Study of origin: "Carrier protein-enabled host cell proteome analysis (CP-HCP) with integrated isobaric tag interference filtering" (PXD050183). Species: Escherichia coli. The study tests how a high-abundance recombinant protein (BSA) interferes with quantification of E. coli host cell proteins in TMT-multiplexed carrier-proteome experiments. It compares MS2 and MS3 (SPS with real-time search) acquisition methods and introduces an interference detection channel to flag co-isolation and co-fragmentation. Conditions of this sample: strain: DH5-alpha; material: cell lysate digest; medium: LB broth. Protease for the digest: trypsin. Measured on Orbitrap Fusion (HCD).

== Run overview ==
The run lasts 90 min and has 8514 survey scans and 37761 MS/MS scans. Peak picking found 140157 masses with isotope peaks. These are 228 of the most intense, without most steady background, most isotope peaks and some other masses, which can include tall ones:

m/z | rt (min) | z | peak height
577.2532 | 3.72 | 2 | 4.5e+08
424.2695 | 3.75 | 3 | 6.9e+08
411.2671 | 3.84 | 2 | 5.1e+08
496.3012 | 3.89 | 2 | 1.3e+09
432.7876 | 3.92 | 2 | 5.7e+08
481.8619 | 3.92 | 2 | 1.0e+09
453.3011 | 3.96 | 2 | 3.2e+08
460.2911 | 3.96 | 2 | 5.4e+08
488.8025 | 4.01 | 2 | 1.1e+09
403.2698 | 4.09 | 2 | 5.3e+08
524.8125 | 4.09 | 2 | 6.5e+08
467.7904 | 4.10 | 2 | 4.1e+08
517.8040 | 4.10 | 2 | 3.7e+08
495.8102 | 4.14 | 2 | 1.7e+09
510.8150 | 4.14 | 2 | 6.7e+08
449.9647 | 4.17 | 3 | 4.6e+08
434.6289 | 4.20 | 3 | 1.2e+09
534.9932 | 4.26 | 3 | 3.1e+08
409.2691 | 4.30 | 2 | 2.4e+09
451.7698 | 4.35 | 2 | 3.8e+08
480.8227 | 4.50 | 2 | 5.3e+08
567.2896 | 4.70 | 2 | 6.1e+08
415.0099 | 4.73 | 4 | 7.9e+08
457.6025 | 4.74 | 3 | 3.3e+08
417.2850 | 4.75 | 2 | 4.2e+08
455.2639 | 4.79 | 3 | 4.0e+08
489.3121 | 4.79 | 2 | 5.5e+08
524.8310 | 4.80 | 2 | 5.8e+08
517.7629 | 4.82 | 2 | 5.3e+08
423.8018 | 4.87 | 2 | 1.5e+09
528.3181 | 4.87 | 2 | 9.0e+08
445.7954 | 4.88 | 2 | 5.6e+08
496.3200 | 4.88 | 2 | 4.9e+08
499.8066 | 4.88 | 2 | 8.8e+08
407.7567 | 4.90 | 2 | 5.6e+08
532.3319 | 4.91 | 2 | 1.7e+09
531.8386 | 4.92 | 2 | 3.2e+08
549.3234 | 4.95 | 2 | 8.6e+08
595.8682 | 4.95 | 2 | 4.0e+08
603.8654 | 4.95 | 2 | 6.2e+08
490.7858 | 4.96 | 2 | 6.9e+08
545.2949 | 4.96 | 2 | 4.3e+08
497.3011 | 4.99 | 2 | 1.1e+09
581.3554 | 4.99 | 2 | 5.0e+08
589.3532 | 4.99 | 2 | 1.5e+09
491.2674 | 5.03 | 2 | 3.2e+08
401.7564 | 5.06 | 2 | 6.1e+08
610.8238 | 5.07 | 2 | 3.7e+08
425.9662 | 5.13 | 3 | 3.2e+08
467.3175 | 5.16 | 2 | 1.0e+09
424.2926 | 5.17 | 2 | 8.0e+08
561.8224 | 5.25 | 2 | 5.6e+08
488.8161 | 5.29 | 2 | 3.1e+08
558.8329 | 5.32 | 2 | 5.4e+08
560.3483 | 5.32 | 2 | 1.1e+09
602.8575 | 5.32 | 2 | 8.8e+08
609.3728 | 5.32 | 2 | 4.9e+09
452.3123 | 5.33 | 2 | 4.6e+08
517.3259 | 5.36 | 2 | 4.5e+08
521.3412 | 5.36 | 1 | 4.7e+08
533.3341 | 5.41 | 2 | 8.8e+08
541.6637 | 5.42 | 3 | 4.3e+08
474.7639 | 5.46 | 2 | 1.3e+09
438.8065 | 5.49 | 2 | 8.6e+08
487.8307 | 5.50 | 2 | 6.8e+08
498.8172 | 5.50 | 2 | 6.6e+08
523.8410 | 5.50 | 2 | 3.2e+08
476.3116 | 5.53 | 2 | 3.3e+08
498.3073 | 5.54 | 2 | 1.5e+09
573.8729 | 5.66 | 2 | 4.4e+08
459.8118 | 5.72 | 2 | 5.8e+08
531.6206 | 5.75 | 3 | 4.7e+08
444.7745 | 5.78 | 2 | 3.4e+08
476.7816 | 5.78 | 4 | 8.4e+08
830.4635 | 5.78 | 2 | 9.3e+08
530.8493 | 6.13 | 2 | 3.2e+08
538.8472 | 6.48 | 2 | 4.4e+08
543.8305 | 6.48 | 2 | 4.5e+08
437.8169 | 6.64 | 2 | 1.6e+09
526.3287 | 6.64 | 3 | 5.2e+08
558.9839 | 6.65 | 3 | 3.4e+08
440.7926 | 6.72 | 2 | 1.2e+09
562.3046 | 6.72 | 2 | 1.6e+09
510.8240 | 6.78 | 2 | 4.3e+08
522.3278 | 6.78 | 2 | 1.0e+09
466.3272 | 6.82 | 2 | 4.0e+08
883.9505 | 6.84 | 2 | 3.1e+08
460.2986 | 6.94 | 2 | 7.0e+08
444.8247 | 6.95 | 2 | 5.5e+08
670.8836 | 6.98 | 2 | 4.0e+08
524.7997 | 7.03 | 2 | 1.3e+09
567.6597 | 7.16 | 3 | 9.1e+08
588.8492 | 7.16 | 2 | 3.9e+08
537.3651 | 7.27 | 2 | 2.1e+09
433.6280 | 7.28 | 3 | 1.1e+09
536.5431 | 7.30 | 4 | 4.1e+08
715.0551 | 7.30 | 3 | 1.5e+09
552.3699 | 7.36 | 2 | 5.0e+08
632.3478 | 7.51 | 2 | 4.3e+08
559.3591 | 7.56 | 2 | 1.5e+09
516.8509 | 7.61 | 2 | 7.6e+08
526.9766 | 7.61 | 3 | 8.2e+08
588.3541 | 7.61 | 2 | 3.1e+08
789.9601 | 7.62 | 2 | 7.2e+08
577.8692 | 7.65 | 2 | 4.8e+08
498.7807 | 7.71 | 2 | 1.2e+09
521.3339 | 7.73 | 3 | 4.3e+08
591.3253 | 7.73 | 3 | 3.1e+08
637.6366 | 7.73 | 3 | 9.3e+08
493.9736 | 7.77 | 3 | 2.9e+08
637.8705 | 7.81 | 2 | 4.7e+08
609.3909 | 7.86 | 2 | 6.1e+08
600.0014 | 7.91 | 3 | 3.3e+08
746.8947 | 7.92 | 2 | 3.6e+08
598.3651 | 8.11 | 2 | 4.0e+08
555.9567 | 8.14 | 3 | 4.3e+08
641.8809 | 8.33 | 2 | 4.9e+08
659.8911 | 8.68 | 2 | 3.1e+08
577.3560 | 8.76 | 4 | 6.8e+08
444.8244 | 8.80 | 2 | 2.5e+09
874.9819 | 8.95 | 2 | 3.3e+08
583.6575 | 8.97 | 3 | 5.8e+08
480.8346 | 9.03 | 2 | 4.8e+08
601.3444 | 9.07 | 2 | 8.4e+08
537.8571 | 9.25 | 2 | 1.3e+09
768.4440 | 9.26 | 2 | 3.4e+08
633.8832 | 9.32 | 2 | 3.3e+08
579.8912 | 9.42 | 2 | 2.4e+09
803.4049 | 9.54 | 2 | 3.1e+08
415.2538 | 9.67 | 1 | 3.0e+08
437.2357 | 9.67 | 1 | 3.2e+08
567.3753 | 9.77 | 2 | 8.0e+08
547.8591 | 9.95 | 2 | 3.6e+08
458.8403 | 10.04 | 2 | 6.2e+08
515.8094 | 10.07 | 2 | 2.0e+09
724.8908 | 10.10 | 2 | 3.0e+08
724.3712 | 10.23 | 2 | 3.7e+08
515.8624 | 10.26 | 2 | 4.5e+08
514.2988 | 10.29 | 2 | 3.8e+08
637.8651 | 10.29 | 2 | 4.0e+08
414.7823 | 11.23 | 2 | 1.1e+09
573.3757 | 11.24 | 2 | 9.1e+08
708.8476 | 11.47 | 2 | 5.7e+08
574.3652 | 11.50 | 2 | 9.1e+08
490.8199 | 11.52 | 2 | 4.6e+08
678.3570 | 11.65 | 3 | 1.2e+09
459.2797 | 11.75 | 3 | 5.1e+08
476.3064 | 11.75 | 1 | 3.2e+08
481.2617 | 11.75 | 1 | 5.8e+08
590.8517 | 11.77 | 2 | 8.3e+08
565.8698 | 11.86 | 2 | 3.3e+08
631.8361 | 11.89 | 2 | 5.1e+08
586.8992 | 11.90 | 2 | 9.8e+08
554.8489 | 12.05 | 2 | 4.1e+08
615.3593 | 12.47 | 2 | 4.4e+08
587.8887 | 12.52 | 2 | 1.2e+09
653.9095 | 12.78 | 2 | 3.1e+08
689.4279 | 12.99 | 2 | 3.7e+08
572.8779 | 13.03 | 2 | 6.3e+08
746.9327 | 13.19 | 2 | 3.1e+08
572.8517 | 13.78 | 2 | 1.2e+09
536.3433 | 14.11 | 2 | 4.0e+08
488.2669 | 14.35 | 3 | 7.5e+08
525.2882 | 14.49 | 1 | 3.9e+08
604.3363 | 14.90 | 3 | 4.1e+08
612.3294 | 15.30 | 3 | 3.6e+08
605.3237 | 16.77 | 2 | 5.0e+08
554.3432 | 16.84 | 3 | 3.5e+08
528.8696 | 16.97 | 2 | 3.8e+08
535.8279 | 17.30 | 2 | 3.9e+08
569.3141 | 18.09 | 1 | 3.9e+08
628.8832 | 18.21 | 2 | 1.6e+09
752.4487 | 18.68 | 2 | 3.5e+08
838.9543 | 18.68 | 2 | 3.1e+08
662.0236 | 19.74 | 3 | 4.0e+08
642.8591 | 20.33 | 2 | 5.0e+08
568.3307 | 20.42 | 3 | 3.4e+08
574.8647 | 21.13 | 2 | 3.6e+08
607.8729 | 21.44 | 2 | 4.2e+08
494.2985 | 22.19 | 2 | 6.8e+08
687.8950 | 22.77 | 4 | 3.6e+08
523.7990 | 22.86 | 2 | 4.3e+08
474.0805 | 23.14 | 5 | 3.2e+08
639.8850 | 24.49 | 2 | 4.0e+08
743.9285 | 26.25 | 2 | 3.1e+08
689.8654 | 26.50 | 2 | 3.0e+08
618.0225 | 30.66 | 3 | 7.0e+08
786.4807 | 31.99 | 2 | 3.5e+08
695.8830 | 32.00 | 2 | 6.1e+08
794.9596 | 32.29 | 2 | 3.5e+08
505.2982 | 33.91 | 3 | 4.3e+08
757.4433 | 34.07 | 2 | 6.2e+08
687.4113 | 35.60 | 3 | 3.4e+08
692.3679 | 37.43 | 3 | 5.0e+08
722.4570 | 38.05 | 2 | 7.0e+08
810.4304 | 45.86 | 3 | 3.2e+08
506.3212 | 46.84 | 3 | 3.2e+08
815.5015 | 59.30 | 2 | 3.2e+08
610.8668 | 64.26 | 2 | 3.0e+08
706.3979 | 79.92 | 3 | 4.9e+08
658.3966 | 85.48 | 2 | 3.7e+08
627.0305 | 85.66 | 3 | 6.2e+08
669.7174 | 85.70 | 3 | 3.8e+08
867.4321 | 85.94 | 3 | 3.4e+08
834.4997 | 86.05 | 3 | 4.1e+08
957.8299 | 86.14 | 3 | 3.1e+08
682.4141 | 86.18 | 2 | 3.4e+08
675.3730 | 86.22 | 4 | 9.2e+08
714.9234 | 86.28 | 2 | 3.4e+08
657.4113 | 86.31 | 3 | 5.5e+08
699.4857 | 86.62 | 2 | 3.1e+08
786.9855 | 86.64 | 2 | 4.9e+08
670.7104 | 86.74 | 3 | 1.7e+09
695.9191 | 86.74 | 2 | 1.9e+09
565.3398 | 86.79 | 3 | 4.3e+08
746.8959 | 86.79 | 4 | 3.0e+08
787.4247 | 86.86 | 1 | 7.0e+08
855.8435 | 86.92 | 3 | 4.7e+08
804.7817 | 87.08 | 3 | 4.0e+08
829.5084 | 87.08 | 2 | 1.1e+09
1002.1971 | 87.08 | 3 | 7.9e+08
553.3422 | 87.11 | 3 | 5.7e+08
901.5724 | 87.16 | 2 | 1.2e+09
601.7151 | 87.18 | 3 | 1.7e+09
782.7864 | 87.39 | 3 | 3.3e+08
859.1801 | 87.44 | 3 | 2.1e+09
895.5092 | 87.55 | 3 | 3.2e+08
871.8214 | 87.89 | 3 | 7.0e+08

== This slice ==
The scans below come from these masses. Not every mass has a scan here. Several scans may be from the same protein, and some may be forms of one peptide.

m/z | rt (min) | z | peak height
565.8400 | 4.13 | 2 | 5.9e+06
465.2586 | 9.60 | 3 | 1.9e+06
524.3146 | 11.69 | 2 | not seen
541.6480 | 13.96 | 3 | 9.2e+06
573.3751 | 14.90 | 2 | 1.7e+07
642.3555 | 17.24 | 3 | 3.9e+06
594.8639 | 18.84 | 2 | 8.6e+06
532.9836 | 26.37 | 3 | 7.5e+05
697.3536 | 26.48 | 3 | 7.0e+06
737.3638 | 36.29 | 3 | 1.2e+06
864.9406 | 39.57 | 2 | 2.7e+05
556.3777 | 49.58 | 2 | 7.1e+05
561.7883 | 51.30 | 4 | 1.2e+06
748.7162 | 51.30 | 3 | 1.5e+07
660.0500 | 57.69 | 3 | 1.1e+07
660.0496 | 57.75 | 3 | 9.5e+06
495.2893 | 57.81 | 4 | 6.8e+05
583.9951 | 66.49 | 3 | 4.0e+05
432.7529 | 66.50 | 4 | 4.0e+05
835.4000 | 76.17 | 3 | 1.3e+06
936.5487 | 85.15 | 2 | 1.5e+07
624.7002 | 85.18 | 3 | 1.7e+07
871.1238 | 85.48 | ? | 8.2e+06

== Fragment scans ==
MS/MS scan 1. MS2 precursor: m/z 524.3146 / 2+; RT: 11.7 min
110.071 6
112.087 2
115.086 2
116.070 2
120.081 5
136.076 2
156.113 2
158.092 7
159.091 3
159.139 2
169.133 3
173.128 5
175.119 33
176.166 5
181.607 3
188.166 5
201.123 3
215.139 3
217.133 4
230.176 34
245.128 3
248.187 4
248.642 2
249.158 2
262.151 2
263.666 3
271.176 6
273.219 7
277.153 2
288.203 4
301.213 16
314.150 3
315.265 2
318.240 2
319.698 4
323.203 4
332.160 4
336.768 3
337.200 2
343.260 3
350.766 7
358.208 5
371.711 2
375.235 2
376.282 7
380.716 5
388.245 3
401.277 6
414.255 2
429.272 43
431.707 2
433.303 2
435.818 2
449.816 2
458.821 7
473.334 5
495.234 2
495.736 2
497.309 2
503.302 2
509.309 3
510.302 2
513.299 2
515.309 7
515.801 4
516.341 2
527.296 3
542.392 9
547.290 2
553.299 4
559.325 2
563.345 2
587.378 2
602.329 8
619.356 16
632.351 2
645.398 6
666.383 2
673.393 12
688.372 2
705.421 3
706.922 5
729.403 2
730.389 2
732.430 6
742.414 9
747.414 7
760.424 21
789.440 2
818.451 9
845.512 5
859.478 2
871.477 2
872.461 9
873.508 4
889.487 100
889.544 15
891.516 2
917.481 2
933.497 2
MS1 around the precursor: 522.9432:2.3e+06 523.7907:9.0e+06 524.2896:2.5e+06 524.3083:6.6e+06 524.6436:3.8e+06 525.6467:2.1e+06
Suggested sequence: (tmt)-AQPFSLR (98%)
Annotated peaks: [(112.087, "imm(R-17)"), (120.081, "imm(F)"), (158.092, "y1-17"), (175.119, "y1"), (271.176, "y2-17"), (288.203, "y2"), (314.150, "int. PFS-18"), (332.160, "int. PFS"), (358.208, "y3-17"), (375.235, "y3"), (515.309, "parent-18^2+"), (515.801, "parent-17^2+"), (602.329, "y5-17"), (619.356, "y5"), (673.393, "b4"), (729.403, "y6-18"), (730.389, "y6-17"), (742.414, "b5-18"), (747.414, "y6"), (760.424, "b5"), (845.512, "a6"), (873.508, "b6")]

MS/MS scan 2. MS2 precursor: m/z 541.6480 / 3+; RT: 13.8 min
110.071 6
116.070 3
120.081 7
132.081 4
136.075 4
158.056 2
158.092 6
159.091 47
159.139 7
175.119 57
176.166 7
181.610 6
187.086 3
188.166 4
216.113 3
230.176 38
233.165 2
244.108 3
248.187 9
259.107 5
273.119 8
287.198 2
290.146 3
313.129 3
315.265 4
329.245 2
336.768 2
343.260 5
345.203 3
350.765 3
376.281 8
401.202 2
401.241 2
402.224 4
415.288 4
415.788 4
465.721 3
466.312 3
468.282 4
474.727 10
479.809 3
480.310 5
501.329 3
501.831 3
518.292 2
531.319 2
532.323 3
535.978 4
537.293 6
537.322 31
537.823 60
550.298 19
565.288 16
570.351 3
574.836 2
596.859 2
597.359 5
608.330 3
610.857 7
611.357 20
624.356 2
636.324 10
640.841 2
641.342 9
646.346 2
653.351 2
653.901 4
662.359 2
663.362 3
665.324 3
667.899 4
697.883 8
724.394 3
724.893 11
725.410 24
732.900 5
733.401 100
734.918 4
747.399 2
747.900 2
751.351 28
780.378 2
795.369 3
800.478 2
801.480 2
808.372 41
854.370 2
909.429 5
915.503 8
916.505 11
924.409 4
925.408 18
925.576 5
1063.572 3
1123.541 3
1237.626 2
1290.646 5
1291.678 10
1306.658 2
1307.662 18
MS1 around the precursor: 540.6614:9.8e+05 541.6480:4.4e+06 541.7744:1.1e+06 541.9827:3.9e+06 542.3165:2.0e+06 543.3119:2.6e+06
Suggested sequence: (tmt)-IK(tmt)EEDFIDR (99%)
Annotated peaks: [(120.081, "imm(F)"), (158.092, "y1-17"), (175.119, "y1"), (273.119, "y2-17"), (290.146, "y2"), (315.265, "a1"), (343.260, "b1"), (350.765, "b2^2+"), (415.288, "b3^2+"), (479.809, "b4^2+"), (535.978, "parent-17^3+"), (537.322, "b5^2+"), (550.298, "y4"), (610.857, "b6^2+"), (640.841, "y8^2+"), (665.324, "y5"), (724.893, "b8^2+")]

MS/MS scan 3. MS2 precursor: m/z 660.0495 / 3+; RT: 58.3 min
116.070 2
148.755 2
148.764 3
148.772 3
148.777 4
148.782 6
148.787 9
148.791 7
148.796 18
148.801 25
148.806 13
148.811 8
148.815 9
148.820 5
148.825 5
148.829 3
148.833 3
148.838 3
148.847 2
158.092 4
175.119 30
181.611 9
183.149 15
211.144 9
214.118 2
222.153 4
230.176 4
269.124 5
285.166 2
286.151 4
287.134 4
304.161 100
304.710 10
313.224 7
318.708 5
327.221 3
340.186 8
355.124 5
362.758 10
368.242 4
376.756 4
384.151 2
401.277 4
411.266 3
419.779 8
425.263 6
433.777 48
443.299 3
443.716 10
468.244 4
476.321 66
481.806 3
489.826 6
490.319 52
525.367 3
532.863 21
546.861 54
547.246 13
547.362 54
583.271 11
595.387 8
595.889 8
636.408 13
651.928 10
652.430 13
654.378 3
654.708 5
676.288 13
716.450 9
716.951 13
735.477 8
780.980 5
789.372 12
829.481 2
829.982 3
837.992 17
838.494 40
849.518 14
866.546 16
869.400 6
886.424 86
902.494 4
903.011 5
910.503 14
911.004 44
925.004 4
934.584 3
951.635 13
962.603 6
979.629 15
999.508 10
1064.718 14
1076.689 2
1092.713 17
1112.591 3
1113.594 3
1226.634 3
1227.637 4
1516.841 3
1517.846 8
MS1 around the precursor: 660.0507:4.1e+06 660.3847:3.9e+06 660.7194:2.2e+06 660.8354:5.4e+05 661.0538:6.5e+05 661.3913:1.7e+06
Suggested sequence: (tmt)-GRPIVNLLPLEQDER (99%)
Annotated peaks: [(158.092, "y1-17"), (175.119, "y1"), (183.149, "int. PI-28"), (211.144, "int. PI"), (214.118, "int. VN"), (222.153, "b2^2+"), (286.151, "y2-18"), (287.134, "y2-17"), (304.161, "y2"), (318.708, "b4-17^2+"), (327.221, "b4^2+"), (340.186, "int. PLE"), (368.242, "b5-17^2+"), (376.756, "b5^2+"), (425.263, "b6-17^2+"), (433.777, "b6^2+"), (443.299, "b2"), (443.716, "y7^2+"), (468.244, "int. PLEQ"), (481.806, "b7-17^2+"), (490.319, "b7^2+"), (546.861, "b8^2+"), (547.246, "y4"), (547.362, "b8^2+ isotope"), (583.271, "int. PLEQD"), (595.387, "b9^2+"), (595.889, "b9^2+ isotope"), (636.408, "b4-17"), (651.928, "b10^2+"), (652.430, "b10^2+ isotope"), (654.378, "parent-17^3+"), (654.708, "parent-17^3+ isotope"), (676.288, "y5"), (716.450, "b11^2+"), (716.951, "b11^2+ isotope"), (735.477, "b5-17"), (789.372, "y6"), (829.481, "b13-17^2+"), (829.982, "b13-17^2+ isotope"), (837.992, "b13^2+"), (849.518, "b6-17"), (866.546, "b6"), (869.400, "y7-17"), (886.424, "y7"), (902.494, "b14^2+"), (951.635, "a7"), (962.603, "b7-17"), (979.629, "b7"), (999.508, "y8"), (1064.718, "a8"), (1092.713, "b8"), (1112.591, "y9"), (1113.594, "y9 isotope"), (1226.634, "y10"), (1227.637, "y10 isotope"), (1517.846, "y13-18")]

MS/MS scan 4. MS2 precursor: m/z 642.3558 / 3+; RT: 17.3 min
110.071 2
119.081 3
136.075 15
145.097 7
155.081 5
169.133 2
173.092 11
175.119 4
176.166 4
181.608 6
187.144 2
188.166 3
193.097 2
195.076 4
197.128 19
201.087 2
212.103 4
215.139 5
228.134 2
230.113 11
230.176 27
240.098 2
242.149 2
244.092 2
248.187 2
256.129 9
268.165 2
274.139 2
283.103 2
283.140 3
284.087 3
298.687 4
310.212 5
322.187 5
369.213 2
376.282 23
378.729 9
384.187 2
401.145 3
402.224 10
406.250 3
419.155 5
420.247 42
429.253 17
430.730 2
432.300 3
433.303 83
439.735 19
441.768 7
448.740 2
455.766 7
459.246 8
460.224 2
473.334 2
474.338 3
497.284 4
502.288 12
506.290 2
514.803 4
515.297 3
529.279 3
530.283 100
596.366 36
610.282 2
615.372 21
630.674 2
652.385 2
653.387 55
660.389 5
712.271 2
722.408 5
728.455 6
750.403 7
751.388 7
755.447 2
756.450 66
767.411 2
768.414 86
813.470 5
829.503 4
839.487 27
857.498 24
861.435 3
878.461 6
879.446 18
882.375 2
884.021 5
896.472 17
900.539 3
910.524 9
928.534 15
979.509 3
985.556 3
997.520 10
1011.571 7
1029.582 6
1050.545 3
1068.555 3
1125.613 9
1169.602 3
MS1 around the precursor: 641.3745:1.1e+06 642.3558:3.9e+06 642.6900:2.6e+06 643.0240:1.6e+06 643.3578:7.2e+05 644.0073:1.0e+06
Suggested sequence: (tmt)-GDGAILTATQN(deam)GYGK(tmt) (99%)
Annotated peaks: [(136.075, "imm(Y)"), (145.097, "int. TA-28"), (155.081, "int. TA-18"), (173.092, "int. TA"), (187.144, "int. LT-28"), (197.128, "int. LT-18"), (212.103, "int. TQ-18"), (215.139, "int. LT"), (230.113, "int. TQ"), (242.149, "int. GAI"), (244.092, "int. QN(deam)"), (256.129, "int. TAT-18"), (274.139, "int. TAT"), (298.687, "y3^2+"), (376.282, "y1"), (402.224, "b2"), (433.303, "y2"), (448.740, "y6^2+"), (459.246, "b3"), (502.288, "a4"), (530.283, "b4"), (596.366, "y3"), (653.387, "y4"), (728.455, "a6"), (751.388, "y5-17"), (756.450, "b6"), (768.414, "y5"), (829.503, "a7"), (839.487, "b7-18"), (857.498, "b7"), (879.446, "y6-17"), (896.472, "y6"), (900.539, "a8"), (910.524, "b8-18"), (928.534, "b8"), (979.509, "y7-18"), (997.520, "y7"), (1011.571, "b9-18"), (1029.582, "b9"), (1050.545, "y8-18"), (1068.555, "y8"), (1169.602, "y9")]

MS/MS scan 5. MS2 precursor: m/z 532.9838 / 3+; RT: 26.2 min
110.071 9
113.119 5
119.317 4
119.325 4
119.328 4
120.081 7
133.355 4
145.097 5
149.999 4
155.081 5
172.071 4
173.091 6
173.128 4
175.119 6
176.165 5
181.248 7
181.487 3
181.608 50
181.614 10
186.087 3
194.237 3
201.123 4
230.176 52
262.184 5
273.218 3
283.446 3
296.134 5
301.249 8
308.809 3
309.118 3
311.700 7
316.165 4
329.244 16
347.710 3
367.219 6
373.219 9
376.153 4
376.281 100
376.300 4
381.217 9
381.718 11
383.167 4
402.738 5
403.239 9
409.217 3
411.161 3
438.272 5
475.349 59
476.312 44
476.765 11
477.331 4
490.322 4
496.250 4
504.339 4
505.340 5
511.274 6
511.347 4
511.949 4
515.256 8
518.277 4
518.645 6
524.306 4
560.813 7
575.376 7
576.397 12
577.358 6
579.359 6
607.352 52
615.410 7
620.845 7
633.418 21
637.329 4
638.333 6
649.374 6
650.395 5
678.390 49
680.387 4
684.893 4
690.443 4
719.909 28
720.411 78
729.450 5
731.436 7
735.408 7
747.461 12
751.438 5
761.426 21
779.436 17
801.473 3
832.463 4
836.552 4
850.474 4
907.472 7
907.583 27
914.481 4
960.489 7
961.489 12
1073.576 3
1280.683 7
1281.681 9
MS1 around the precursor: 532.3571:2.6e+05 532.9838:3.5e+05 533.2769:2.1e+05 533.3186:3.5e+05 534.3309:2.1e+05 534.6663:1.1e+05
Suggested sequence: (tmt)-VFMATANGTVK(tmt) (99%)
Annotated peaks: [(120.081, "imm(F)"), (145.097, "int. AT-28"), (155.081, "int. AT-18"), (172.071, "int. NG"), (173.091, "int. AT"), (186.087, "int. AN"), (301.249, "a1"), (329.244, "b1"), (376.281, "y1"), (475.349, "y2"), (476.312, "b2"), (576.397, "y3"), (579.359, "a3"), (607.352, "b3"), (615.410, "y4-18"), (633.418, "y4"), (650.395, "a4"), (678.390, "b4"), (729.450, "y5-18"), (747.461, "y5"), (751.438, "a5"), (761.426, "b5-18"), (779.436, "b5"), (801.473, "y6-17"), (832.463, "b6-18"), (850.474, "b6")]

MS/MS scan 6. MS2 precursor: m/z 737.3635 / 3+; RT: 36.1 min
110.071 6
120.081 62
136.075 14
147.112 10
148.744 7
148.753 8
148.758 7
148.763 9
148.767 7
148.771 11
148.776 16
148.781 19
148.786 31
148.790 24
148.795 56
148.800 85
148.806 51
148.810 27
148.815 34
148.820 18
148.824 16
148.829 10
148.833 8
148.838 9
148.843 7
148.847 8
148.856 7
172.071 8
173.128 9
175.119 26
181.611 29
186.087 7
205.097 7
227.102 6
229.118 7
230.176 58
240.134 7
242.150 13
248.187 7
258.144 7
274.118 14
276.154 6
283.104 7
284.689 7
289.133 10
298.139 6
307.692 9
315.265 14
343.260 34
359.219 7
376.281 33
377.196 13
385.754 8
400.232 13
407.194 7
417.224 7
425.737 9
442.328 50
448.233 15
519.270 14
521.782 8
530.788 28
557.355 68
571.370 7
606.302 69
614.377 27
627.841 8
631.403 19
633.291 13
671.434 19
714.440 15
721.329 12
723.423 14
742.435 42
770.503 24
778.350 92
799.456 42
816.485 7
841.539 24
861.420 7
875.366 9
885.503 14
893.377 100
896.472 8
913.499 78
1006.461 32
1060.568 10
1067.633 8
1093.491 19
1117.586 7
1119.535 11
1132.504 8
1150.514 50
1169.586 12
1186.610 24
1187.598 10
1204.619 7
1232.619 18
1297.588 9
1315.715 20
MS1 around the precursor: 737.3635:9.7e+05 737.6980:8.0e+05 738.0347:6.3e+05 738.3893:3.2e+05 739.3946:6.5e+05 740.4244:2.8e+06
Suggested sequence: (tmt)-LVDGQGNFGSIDGDSAAAMR (99%)
Annotated peaks: [(120.081, "imm(F)"), (172.071, "int. GN"), (175.119, "y1"), (186.087, "int. GQ"), (205.097, "int. FG"), (229.118, "int. ID"), (240.134, "int. GSI-18"), (258.144, "int. GSI"), (289.133, "y2-17"), (315.265, "a1"), (343.260, "b1"), (377.196, "y3"), (442.328, "b2"), (448.233, "y4"), (519.270, "y5"), (557.355, "b3"), (606.302, "y6"), (614.377, "b4"), (714.440, "a5"), (721.329, "y7"), (742.435, "b5"), (778.350, "y8"), (799.456, "b6"), (875.366, "y9-18"), (885.503, "a7"), (893.377, "y9"), (896.472, "b7-17"), (913.499, "b7"), (1006.461, "y10"), (1060.568, "b8"), (1093.491, "y11"), (1117.586, "b9"), (1132.504, "y12-18"), (1150.514, "y12"), (1186.610, "b10-18"), (1187.598, "b10-17"), (1204.619, "b10"), (1297.588, "y13")]

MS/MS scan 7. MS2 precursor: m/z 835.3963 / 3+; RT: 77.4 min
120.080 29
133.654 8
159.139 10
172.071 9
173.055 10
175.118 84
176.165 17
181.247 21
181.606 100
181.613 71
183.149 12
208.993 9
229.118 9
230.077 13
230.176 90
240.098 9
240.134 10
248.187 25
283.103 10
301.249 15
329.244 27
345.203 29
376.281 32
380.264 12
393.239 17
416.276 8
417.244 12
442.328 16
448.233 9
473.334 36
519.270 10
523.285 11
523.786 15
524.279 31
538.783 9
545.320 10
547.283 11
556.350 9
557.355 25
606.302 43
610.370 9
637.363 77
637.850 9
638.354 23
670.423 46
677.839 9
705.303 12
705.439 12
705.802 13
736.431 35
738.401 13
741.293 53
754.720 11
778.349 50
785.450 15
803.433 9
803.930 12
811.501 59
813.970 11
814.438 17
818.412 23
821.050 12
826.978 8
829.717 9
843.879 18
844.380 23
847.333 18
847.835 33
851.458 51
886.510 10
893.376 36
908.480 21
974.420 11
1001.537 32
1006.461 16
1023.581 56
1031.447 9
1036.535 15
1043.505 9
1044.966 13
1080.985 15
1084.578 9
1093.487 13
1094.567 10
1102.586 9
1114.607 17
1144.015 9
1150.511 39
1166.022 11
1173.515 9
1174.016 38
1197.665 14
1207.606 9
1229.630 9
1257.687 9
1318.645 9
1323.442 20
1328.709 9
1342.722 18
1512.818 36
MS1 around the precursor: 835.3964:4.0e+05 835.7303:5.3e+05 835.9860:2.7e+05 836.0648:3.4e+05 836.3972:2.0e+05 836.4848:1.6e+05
Against scan 6, the neutral mass is about 294.10 Da heavier. Shared peaks include that scan's y4, y5, y6, y8, y9, y10, y11 and y12. Shifted by that mass: scan 6's b1 to 637.363 (b3 here), b2 to 736.431 (b4 here), b3 to 851.458 (b5 here), b4 to 908.480 (b6 here), b5 to 1036.535 (b7 here).
Suggested sequence: (tmt)-YMLVDGQGNFGSIDGDSAAAMR (99%)
Annotated peaks: [(120.080, "imm(F)"), (175.118, "y1"), (393.239, "b1"), (448.233, "y4"), (519.270, "y5"), (524.279, "b2"), (606.302, "y6"), (637.363, "b3"), (736.431, "b4"), (778.349, "y8"), (829.717, "parent-17^3+"), (851.458, "b5"), (893.376, "y9"), (908.480, "b6"), (1006.461, "y10"), (1036.535, "b7"), (1093.487, "y11"), (1150.511, "y12"), (1207.606, "b9")]

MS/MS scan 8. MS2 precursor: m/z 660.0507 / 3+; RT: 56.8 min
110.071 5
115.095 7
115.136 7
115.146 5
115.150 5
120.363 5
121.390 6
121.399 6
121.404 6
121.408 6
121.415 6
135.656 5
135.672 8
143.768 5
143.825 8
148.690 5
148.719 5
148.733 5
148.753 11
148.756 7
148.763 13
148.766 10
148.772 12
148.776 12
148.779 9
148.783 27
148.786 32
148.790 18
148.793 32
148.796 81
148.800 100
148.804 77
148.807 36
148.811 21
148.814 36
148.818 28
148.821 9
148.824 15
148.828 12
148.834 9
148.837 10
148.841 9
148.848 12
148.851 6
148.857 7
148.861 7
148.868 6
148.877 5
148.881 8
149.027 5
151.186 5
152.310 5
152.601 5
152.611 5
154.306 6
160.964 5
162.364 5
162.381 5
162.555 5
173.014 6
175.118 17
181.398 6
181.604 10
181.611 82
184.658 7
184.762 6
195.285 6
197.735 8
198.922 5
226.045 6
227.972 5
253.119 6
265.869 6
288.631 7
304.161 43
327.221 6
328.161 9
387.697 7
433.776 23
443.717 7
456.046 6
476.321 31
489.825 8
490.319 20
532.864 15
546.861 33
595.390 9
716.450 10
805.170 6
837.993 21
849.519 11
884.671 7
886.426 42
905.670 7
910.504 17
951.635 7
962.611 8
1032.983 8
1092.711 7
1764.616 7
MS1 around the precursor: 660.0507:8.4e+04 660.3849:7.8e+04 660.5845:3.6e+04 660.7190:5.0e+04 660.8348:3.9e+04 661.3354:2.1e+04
The same precursor as scan 3, but 2 min earlier. The peaks in common include scan 3's b8^2+, b9^2+, b11^2+, b13^2+, y1, y2, y7 and y7^2+.
Suggested sequence: (tmt)-GRPIVNLLPLEQDER (99%)
Annotated peaks: [(175.118, "y1"), (304.161, "y2"), (327.221, "b4^2+"), (433.776, "b6^2+"), (443.717, "y7^2+"), (490.319, "b7^2+"), (546.861, "b8^2+"), (595.390, "b9^2+"), (716.450, "b11^2+"), (837.993, "b13^2+"), (849.519, "b6-17"), (886.426, "y7"), (962.611, "b7-17"), (1092.711, "b8")]

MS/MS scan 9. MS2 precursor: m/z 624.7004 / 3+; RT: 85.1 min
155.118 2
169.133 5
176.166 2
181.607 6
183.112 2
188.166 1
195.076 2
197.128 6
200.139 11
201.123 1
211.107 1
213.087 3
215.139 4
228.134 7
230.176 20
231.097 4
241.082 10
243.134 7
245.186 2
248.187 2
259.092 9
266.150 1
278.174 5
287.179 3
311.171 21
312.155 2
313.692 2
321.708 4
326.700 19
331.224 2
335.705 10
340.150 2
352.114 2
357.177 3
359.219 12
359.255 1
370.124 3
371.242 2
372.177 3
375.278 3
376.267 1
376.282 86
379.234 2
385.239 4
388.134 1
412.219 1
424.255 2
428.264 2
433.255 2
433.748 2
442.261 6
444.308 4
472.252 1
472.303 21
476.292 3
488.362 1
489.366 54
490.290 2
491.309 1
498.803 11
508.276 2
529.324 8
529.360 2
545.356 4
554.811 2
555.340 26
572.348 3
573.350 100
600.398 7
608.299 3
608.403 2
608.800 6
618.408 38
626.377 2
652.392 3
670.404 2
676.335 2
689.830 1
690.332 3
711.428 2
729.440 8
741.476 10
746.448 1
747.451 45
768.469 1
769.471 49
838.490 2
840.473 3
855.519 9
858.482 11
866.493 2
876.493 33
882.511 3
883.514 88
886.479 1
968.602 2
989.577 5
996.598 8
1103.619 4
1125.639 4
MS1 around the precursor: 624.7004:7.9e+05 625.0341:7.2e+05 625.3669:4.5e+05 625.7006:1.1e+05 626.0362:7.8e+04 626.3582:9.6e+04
Suggested sequence: (tmt)-EITPVNIEEELK(tmt) (99%)
Annotated peaks: [(169.133, "int. PV-28"), (197.128, "int. PV"), (200.139, "int. NI-28"), (215.139, "int. IT"), (228.134, "int. NI"), (231.097, "int. EE-28"), (241.082, "int. EE-18"), (243.134, "int. IE"), (245.186, "y2^2+"), (259.092, "int. EE"), (331.224, "a1"), (359.219, "b1"), (359.255, "y1-17"), (372.177, "int. IEE"), (376.282, "y1"), (444.308, "a2"), (472.303, "b2"), (489.366, "y2"), (545.356, "a3"), (555.340, "b3-18"), (573.350, "b3"), (600.398, "y3-18"), (618.408, "y3"), (652.392, "b4-18"), (670.404, "b4"), (729.440, "y4-18"), (741.476, "a5"), (747.451, "y4"), (769.471, "b5"), (855.519, "a6"), (858.482, "y5-18"), (866.493, "b6-17"), (876.493, "y5"), (883.514, "b6"), (968.602, "a7"), (989.577, "y6"), (996.598, "b7"), (1103.619, "y7"), (1125.639, "b8")]

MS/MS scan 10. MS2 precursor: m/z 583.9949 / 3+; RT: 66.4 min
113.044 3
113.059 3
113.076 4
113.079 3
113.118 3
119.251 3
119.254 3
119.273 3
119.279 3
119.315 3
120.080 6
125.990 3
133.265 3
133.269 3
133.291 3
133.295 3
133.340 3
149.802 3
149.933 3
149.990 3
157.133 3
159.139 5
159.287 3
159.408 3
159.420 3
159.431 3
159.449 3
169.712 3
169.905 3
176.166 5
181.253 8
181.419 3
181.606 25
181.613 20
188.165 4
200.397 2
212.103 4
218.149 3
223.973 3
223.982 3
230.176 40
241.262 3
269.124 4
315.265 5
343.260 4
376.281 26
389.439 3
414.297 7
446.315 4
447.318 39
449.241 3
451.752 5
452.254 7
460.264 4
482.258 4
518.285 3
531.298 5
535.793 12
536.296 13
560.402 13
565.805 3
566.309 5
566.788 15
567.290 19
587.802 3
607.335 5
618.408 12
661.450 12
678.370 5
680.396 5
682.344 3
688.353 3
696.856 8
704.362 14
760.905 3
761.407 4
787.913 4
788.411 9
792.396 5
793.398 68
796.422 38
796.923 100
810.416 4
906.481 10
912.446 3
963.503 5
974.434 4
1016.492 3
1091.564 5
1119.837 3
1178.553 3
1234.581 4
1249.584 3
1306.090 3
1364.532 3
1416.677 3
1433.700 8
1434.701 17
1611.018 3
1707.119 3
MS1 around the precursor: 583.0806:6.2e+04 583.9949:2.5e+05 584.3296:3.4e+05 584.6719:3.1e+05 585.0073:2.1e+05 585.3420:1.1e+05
Suggested sequence: no reliable match

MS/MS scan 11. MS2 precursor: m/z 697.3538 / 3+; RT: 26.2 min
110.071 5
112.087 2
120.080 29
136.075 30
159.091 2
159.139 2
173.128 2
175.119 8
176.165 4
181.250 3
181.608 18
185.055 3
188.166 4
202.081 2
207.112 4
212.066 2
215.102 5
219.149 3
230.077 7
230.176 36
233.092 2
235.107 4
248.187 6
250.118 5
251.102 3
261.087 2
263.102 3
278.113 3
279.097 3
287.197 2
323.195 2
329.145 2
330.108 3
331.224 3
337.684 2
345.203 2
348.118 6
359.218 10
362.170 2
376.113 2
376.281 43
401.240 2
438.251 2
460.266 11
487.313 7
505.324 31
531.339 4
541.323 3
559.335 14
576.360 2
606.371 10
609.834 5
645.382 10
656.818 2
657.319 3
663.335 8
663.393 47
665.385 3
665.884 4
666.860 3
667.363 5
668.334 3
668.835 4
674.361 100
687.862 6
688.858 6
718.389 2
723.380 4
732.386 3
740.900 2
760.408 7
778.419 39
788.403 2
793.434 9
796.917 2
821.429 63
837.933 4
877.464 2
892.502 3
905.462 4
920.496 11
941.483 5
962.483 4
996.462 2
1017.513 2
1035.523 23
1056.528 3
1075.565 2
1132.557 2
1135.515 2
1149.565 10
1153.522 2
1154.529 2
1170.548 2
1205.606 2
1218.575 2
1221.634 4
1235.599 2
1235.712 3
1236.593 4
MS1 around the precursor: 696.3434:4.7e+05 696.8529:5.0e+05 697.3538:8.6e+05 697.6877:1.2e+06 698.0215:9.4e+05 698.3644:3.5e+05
Suggested sequence: (tmt)-ETVDFVDNYDGTEK(tmt) (99%)
Annotated peaks: [(120.080, "imm(F)"), (136.075, "imm(Y)"), (215.102, "int. VD"), (230.077, "int. DN"), (235.107, "int. DF-28"), (250.118, "int. NY-28"), (251.102, "int. YD-28"), (263.102, "int. DF"), (278.113, "int. NY"), (279.097, "int. YD"), (323.195, "y4-18^2+"), (329.145, "int. VDN"), (331.224, "a1"), (359.218, "b1"), (376.281, "y1"), (460.266, "b2"), (487.313, "y2-18"), (505.324, "y2"), (531.339, "a3"), (541.323, "b3-18"), (559.335, "b3"), (606.371, "y3"), (645.382, "y4-18"), (663.393, "y4"), (674.361, "b4"), (760.408, "y5-18"), (778.419, "y5"), (793.434, "a5"), (821.429, "b5"), (892.502, "a6"), (920.496, "b6"), (941.483, "y6"), (1017.513, "b7-18"), (1035.523, "b7"), (1132.557, "b8-17"), (1149.565, "b8"), (1153.522, "y8-17"), (1154.529, "y8-17 isotope"), (1170.548, "y8")]

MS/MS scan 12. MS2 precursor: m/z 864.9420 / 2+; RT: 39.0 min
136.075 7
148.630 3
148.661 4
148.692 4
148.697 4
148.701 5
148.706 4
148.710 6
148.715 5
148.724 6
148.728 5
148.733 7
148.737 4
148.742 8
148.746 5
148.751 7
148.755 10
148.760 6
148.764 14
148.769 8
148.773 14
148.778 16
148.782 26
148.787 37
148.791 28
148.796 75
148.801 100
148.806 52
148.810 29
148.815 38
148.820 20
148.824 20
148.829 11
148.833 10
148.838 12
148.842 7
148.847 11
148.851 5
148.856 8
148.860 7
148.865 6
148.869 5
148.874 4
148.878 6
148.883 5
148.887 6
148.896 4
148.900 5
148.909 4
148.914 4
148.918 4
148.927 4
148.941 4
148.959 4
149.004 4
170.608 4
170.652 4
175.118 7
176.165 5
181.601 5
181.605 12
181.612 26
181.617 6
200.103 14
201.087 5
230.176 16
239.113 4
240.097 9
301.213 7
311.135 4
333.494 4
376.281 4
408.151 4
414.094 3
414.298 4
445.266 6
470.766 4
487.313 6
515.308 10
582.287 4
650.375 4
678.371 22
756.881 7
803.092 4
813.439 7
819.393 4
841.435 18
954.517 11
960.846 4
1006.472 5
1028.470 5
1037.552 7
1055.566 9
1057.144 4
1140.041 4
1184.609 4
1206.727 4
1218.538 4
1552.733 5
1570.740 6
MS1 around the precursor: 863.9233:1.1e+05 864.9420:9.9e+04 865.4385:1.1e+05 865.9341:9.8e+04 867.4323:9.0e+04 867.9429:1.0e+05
Suggested sequence: (tmt)-DGLYYLTEQQAQA (60%)
Annotated peaks: [(136.075, "imm(Y)"), (200.103, "y2-18"), (201.087, "y2-17"), (487.313, "a3"), (515.308, "b3"), (650.375, "a4"), (678.371, "b4"), (813.439, "a5"), (841.435, "b5"), (954.517, "b6"), (1037.552, "b7-18"), (1055.566, "b7"), (1184.609, "b8")]

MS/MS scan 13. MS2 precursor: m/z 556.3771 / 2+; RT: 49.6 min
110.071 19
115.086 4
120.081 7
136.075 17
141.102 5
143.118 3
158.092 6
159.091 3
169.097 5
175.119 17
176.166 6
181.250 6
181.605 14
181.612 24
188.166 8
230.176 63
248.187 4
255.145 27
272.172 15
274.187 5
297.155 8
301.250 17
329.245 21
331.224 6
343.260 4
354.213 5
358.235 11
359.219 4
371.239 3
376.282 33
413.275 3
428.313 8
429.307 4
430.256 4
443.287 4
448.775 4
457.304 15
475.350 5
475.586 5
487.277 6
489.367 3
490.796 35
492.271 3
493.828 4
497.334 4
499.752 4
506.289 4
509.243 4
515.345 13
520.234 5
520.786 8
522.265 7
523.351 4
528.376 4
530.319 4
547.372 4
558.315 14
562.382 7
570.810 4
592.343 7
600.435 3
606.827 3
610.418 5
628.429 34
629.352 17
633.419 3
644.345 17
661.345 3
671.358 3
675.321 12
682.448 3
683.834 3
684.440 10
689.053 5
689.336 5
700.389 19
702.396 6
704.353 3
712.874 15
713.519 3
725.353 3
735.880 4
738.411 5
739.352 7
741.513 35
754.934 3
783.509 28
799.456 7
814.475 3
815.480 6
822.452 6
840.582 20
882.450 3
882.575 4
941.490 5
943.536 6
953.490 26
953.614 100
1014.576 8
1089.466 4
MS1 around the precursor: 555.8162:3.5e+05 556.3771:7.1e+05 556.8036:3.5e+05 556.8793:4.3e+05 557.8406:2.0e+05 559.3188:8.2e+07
Suggested sequence: (tmt)-VVSLIVPR (99%)
Annotated peaks: [(158.092, "y1-17"), (175.119, "y1"), (255.145, "y2-17"), (272.172, "y2"), (301.250, "a1"), (329.245, "b1"), (354.213, "y3-17"), (371.239, "y3"), (428.313, "b2"), (497.334, "b3-18"), (515.345, "b3"), (547.372, "parent-18^2+"), (600.435, "a4"), (610.418, "b4-18"), (628.429, "b4"), (684.440, "y6"), (713.519, "a5"), (741.513, "b5"), (783.509, "y7"), (840.582, "b6")]

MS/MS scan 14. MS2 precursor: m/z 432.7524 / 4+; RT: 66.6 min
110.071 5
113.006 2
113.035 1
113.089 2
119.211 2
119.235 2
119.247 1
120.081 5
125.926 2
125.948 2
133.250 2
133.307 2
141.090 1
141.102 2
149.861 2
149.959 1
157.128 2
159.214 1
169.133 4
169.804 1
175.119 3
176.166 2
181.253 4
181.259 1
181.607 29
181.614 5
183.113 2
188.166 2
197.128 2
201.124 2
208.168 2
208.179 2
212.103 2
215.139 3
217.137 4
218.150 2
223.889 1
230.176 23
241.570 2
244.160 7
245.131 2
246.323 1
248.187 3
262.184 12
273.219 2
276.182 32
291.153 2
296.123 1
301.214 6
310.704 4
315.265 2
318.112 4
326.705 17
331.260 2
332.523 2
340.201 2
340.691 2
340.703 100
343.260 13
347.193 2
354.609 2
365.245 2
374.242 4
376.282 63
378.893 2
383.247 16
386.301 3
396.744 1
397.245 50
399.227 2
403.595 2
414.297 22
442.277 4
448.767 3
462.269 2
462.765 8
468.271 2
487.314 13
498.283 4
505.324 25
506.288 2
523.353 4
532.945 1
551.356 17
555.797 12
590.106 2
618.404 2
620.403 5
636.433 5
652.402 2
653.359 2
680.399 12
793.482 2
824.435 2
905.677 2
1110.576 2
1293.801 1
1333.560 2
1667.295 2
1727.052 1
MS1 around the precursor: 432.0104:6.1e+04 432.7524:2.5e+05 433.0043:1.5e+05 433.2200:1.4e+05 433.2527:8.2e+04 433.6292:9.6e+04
Suggested sequence: (tmt)-IAHELMADLEK(tmt) (99%)
Annotated peaks: [(110.071, "imm(H)"), (244.160, "y2-18^2+"), (276.182, "b3^2+"), (315.265, "a1"), (318.112, "int. MAD"), (340.703, "b4^2+"), (343.260, "b1"), (347.193, "y10^4+"), (376.282, "y1"), (386.301, "a2"), (397.245, "b5^2+"), (414.297, "b2"), (462.765, "b6^2+"), (487.314, "y2-18"), (498.283, "b7^2+"), (505.324, "y2"), (523.353, "a3"), (551.356, "b3"), (555.797, "b8^2+"), (618.404, "y3"), (652.402, "a4"), (680.399, "b4"), (793.482, "b5"), (1110.576, "b8")]

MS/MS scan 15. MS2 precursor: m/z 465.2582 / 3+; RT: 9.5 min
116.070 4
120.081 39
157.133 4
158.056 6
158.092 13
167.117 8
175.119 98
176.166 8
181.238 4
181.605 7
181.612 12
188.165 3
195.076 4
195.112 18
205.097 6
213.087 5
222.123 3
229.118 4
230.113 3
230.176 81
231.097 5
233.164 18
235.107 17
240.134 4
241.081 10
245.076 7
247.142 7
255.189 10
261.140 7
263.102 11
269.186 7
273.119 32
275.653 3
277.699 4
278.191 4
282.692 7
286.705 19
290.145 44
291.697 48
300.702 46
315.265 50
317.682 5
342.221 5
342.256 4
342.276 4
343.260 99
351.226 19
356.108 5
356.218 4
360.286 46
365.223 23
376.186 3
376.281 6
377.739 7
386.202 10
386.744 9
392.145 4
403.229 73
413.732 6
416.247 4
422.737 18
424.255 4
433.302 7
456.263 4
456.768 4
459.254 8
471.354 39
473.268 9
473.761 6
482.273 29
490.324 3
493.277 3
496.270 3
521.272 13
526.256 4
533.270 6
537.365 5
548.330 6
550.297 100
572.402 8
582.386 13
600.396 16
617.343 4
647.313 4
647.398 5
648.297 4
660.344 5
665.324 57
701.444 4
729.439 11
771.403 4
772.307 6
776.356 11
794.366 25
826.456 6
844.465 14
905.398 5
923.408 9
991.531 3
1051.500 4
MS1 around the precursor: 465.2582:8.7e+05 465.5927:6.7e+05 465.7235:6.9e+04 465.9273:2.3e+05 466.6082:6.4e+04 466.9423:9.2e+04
Against scan 2, the neutral mass is about 229.17 Da lighter. Shared peaks include scan 2's y1, y2, y4 and y5. Moved by the same mass, divided by the ion's charge: scan 2's b3^2+ to 300.702, b4^2+ to 365.223, b5^2+ to 422.737, b6^2+ to 496.270.
Suggested sequence: IK(tmt)EEDFIDR (99%)
Annotated peaks: [(120.081, "imm(F)"), (158.092, "y1-17"), (175.119, "y1"), (229.118, "int. ID"), (235.107, "int. DF-28"), (245.076, "int. ED"), (263.102, "int. DF"), (273.119, "y2-17"), (275.653, "y4^2+"), (290.145, "y2"), (291.697, "b3-18^2+"), (300.702, "b3^2+"), (356.218, "b4-18^2+"), (365.223, "b4^2+"), (376.186, "int. DFI"), (386.202, "y3-17"), (392.145, "int. EDF"), (403.229, "y3"), (413.732, "b5-18^2+"), (422.737, "b5^2+"), (459.254, "parent-18^3+"), (471.354, "b2"), (496.270, "b6^2+"), (533.270, "y4-17"), (550.297, "y4"), (572.402, "a3"), (582.386, "b3-18"), (600.396, "b3"), (647.313, "y5-18"), (648.297, "y5-17"), (665.324, "y5"), (701.444, "a4"), (729.439, "b4"), (776.356, "y6-18"), (794.366, "y6"), (826.456, "b5-18"), (844.465, "b5"), (905.398, "y7-18"), (923.408, "y7"), (991.531, "b6")]

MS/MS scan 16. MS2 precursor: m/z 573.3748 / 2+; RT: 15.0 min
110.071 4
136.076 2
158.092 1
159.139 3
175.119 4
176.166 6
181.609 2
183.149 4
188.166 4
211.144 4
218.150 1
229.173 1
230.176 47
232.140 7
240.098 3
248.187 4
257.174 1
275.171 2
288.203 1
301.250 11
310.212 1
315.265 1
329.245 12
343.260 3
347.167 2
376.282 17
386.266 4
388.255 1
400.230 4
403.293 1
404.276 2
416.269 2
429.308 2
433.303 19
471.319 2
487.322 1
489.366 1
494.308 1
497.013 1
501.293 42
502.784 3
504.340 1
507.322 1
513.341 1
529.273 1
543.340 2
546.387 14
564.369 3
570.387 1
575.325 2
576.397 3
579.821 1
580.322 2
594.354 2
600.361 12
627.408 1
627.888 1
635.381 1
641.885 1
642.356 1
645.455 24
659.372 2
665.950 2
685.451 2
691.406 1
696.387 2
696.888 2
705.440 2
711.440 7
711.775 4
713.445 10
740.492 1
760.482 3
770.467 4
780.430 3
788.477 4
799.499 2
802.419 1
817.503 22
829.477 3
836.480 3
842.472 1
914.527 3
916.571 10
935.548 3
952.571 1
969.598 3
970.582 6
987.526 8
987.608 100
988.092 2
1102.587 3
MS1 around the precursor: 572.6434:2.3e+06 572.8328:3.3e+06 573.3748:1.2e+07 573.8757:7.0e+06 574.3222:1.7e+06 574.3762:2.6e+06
Suggested sequence: (tmt)-VGDVIGK(tmt) (99%)
Annotated peaks: [(301.250, "a1"), (329.245, "b1"), (376.282, "y1"), (386.266, "b2"), (416.269, "y2-17"), (433.303, "y2"), (501.293, "b3"), (546.387, "y3"), (564.369, "parent-18^2+"), (600.361, "b4"), (645.455, "y4"), (685.451, "a5"), (713.445, "b5"), (760.482, "y5"), (770.467, "b6"), (799.499, "y6-18"), (817.503, "y6")]

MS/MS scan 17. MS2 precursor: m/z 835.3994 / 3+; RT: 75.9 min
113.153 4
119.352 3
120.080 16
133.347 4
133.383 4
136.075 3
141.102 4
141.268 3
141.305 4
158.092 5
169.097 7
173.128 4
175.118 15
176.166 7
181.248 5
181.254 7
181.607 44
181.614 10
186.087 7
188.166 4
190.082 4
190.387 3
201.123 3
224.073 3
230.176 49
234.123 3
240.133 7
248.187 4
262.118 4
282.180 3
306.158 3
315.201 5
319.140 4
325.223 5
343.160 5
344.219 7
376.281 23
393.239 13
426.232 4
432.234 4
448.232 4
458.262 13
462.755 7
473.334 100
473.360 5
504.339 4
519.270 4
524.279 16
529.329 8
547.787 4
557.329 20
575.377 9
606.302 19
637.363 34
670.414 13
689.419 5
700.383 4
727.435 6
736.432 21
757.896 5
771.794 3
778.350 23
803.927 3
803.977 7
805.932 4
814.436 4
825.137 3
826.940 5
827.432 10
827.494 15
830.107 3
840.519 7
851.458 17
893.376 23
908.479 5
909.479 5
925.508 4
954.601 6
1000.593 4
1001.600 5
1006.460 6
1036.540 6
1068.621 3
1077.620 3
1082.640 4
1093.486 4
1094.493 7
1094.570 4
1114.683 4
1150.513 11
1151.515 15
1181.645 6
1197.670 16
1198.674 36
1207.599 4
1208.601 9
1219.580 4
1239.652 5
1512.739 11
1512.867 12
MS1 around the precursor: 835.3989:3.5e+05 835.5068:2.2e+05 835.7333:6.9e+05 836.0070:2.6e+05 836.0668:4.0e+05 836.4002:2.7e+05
The same precursor as scan 7, but 2 min earlier. The peaks in common include scan 7's y4, y5, y6, y8, y9, y10, y11 and y12.
Suggested sequence: (tmt)-YMLVDGQGNFGSIDGDSAAAMR (99%)
Annotated peaks: [(120.080, "imm(F)"), (136.075, "imm(Y)"), (158.092, "y1-17"), (175.118, "y1"), (306.158, "y2"), (319.140, "int. GNF"), (393.239, "b1"), (448.232, "y4"), (519.270, "y5"), (524.279, "b2"), (606.302, "y6"), (637.363, "b3"), (736.432, "b4"), (778.350, "y8"), (851.458, "b5"), (893.376, "y9"), (908.479, "b6"), (909.479, "b6 isotope"), (1006.460, "y10"), (1036.540, "b7"), (1093.486, "y11"), (1150.513, "y12"), (1151.515, "y12 isotope"), (1207.599, "b9")]

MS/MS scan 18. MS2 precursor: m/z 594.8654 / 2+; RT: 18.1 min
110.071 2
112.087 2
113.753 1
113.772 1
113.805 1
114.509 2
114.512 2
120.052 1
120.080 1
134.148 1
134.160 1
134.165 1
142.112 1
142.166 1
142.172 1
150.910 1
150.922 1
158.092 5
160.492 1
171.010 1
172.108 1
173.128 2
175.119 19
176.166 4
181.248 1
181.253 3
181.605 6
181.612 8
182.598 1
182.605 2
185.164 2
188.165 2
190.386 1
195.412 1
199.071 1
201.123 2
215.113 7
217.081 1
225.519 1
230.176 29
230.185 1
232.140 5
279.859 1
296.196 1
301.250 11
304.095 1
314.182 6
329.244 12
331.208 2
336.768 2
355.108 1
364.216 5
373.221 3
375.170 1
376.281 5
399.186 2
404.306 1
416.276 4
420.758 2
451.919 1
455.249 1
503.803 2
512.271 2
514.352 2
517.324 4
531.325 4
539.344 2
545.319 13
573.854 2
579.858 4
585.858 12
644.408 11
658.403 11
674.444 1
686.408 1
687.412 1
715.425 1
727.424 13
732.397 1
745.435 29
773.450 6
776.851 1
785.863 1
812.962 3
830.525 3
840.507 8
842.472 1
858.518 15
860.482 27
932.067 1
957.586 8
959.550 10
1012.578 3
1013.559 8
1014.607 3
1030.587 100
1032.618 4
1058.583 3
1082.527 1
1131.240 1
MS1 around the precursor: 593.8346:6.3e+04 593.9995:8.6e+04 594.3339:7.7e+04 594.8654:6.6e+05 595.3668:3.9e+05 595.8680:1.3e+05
Suggested sequence: (tmt)-VSEISIVGR (99%)
Annotated peaks: [(112.087, "imm(R-17)"), (158.092, "y1-17"), (173.128, "int. IS-28"), (175.119, "y1"), (199.071, "int. SE-18"), (201.123, "int. IS"), (215.113, "y2-17"), (217.081, "int. SE"), (232.140, "y2"), (301.250, "a1"), (314.182, "y3-17"), (329.244, "b1"), (331.208, "y3"), (416.276, "b2"), (517.324, "a3"), (531.325, "y5"), (545.319, "b3"), (585.858, "parent-18^2+"), (644.408, "y6"), (658.403, "b4"), (727.424, "b5-18"), (745.435, "b5"), (773.450, "y7"), (830.525, "a6"), (840.507, "b6-18"), (842.472, "y8-18"), (858.518, "b6"), (860.482, "y8"), (957.586, "b7"), (1014.607, "b8")]

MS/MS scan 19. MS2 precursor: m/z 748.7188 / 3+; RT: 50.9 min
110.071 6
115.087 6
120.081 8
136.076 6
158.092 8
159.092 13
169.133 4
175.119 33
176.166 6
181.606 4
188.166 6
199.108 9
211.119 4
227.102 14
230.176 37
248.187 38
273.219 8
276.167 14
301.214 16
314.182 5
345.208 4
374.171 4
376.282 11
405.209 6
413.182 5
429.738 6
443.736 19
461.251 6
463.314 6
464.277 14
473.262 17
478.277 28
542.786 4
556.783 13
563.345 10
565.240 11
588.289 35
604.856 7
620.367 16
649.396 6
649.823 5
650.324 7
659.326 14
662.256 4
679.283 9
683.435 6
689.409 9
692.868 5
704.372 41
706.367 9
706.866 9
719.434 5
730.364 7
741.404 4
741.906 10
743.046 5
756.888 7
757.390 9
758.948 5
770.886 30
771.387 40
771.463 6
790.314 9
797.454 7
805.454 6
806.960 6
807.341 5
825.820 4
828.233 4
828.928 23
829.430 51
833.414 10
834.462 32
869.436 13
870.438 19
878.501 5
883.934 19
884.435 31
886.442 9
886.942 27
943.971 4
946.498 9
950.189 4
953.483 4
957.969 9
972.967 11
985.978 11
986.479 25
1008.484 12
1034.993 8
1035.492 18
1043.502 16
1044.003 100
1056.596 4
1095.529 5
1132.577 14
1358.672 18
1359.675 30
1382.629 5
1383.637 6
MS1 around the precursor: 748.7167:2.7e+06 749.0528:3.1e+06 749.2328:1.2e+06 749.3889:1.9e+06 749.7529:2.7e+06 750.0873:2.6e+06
Suggested sequence: (tmt)-AGDDAARPEWLEPEFGVR (99%)
Annotated peaks: [(120.081, "imm(F)"), (158.092, "y1-17"), (159.092, "imm(W)"), (175.119, "y1"), (314.182, "y3-17"), (374.171, "int. PEF"), (413.182, "int. PEW"), (443.736, "b7^2+"), (461.251, "y4-17"), (473.262, "b3"), (478.277, "y4"), (556.783, "b9^2+"), (588.289, "b4"), (649.823, "b10^2+"), (650.324, "b10^2+ isotope"), (659.326, "b5"), (704.372, "y6"), (706.367, "b11^2+"), (706.866, "b11^2+ isotope"), (730.364, "b6"), (743.046, "parent-17^3+"), (770.886, "b12^2+"), (771.387, "b12^2+ isotope"), (828.928, "y14^2+"), (833.414, "y7"), (869.436, "b7-17"), (883.934, "b14^2+"), (884.435, "b14^2+ isotope"), (886.442, "b7"), (943.971, "y16^2+"), (946.498, "y8"), (985.978, "b16^2+"), (1035.492, "b17^2+"), (1095.529, "b9-17"), (1132.577, "y9"), (1358.672, "y11"), (1359.675, "y11 isotope")]

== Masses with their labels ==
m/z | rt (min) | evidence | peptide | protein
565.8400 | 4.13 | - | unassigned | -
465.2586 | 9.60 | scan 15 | IK(tmt)EEDFIDR | gyrA
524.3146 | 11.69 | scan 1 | (tmt)-AQPFSLR | gyrA
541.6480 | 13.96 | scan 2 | (tmt)-IK(tmt)EEDFIDR | gyrA
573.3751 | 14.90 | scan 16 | (tmt)-VGDVIGK(tmt) | gyrA (or a close relative)
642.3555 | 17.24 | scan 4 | (tmt)-GDGAILTATQN(deam)GYGK(tmt) | gyrA
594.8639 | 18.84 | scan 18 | (tmt)-VSEISIVGR | gyrA
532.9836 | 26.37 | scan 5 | (tmt)-VFMATANGTVK(tmt) | gyrA
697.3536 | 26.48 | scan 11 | (tmt)-ETVDFVDNYDGTEK(tmt) | gyrA
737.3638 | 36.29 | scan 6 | (tmt)-LVDGQGNFGSIDGDSAAAMR | gyrA
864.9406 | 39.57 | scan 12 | (tmt)-DGLYYLTEQQAQA (uncertain) | gyrA, if the peptide is right
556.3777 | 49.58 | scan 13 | (tmt)-VVSLIVPR | gyrA
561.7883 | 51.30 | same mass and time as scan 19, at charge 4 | (tmt)-AGDDAARPEWLEPEFGVR | gyrA
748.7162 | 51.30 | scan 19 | (tmt)-AGDDAARPEWLEPEFGVR | gyrA
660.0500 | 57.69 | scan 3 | (tmt)-GRPIVNLLPLEQDER | gyrA
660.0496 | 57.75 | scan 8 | (tmt)-GRPIVNLLPLEQDER | gyrA
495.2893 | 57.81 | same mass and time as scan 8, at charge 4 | (tmt)-GRPIVNLLPLEQDER | gyrA
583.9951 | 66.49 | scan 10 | unassigned | -
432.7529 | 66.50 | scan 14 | (tmt)-IAHELMADLEK(tmt) | gyrA
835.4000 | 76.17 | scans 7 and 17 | (tmt)-YMLVDGQGNFGSIDGDSAAAMR | gyrA
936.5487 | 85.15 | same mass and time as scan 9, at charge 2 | (tmt)-EITPVNIEEELK(tmt) | gyrA
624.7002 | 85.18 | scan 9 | (tmt)-EITPVNIEEELK(tmt) | gyrA
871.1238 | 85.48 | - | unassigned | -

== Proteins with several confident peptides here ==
- Scans 1, 2, 3, 4, 5, 6, 7, 8, 9, 11, 13, 14, 15, 16, 17, 18 and 19: 14 peptides of DNA gyrase subunit A (gyrA, P0AES4). These scans cover residues 7-18, 70-76, 93-121, 130-154, 427-444, 572-580, 616-630, 646-656, 732-754 and 809-817 of its 875 residues. 1 of the peptides could also come from a close relative. Scan 12 may belong here too.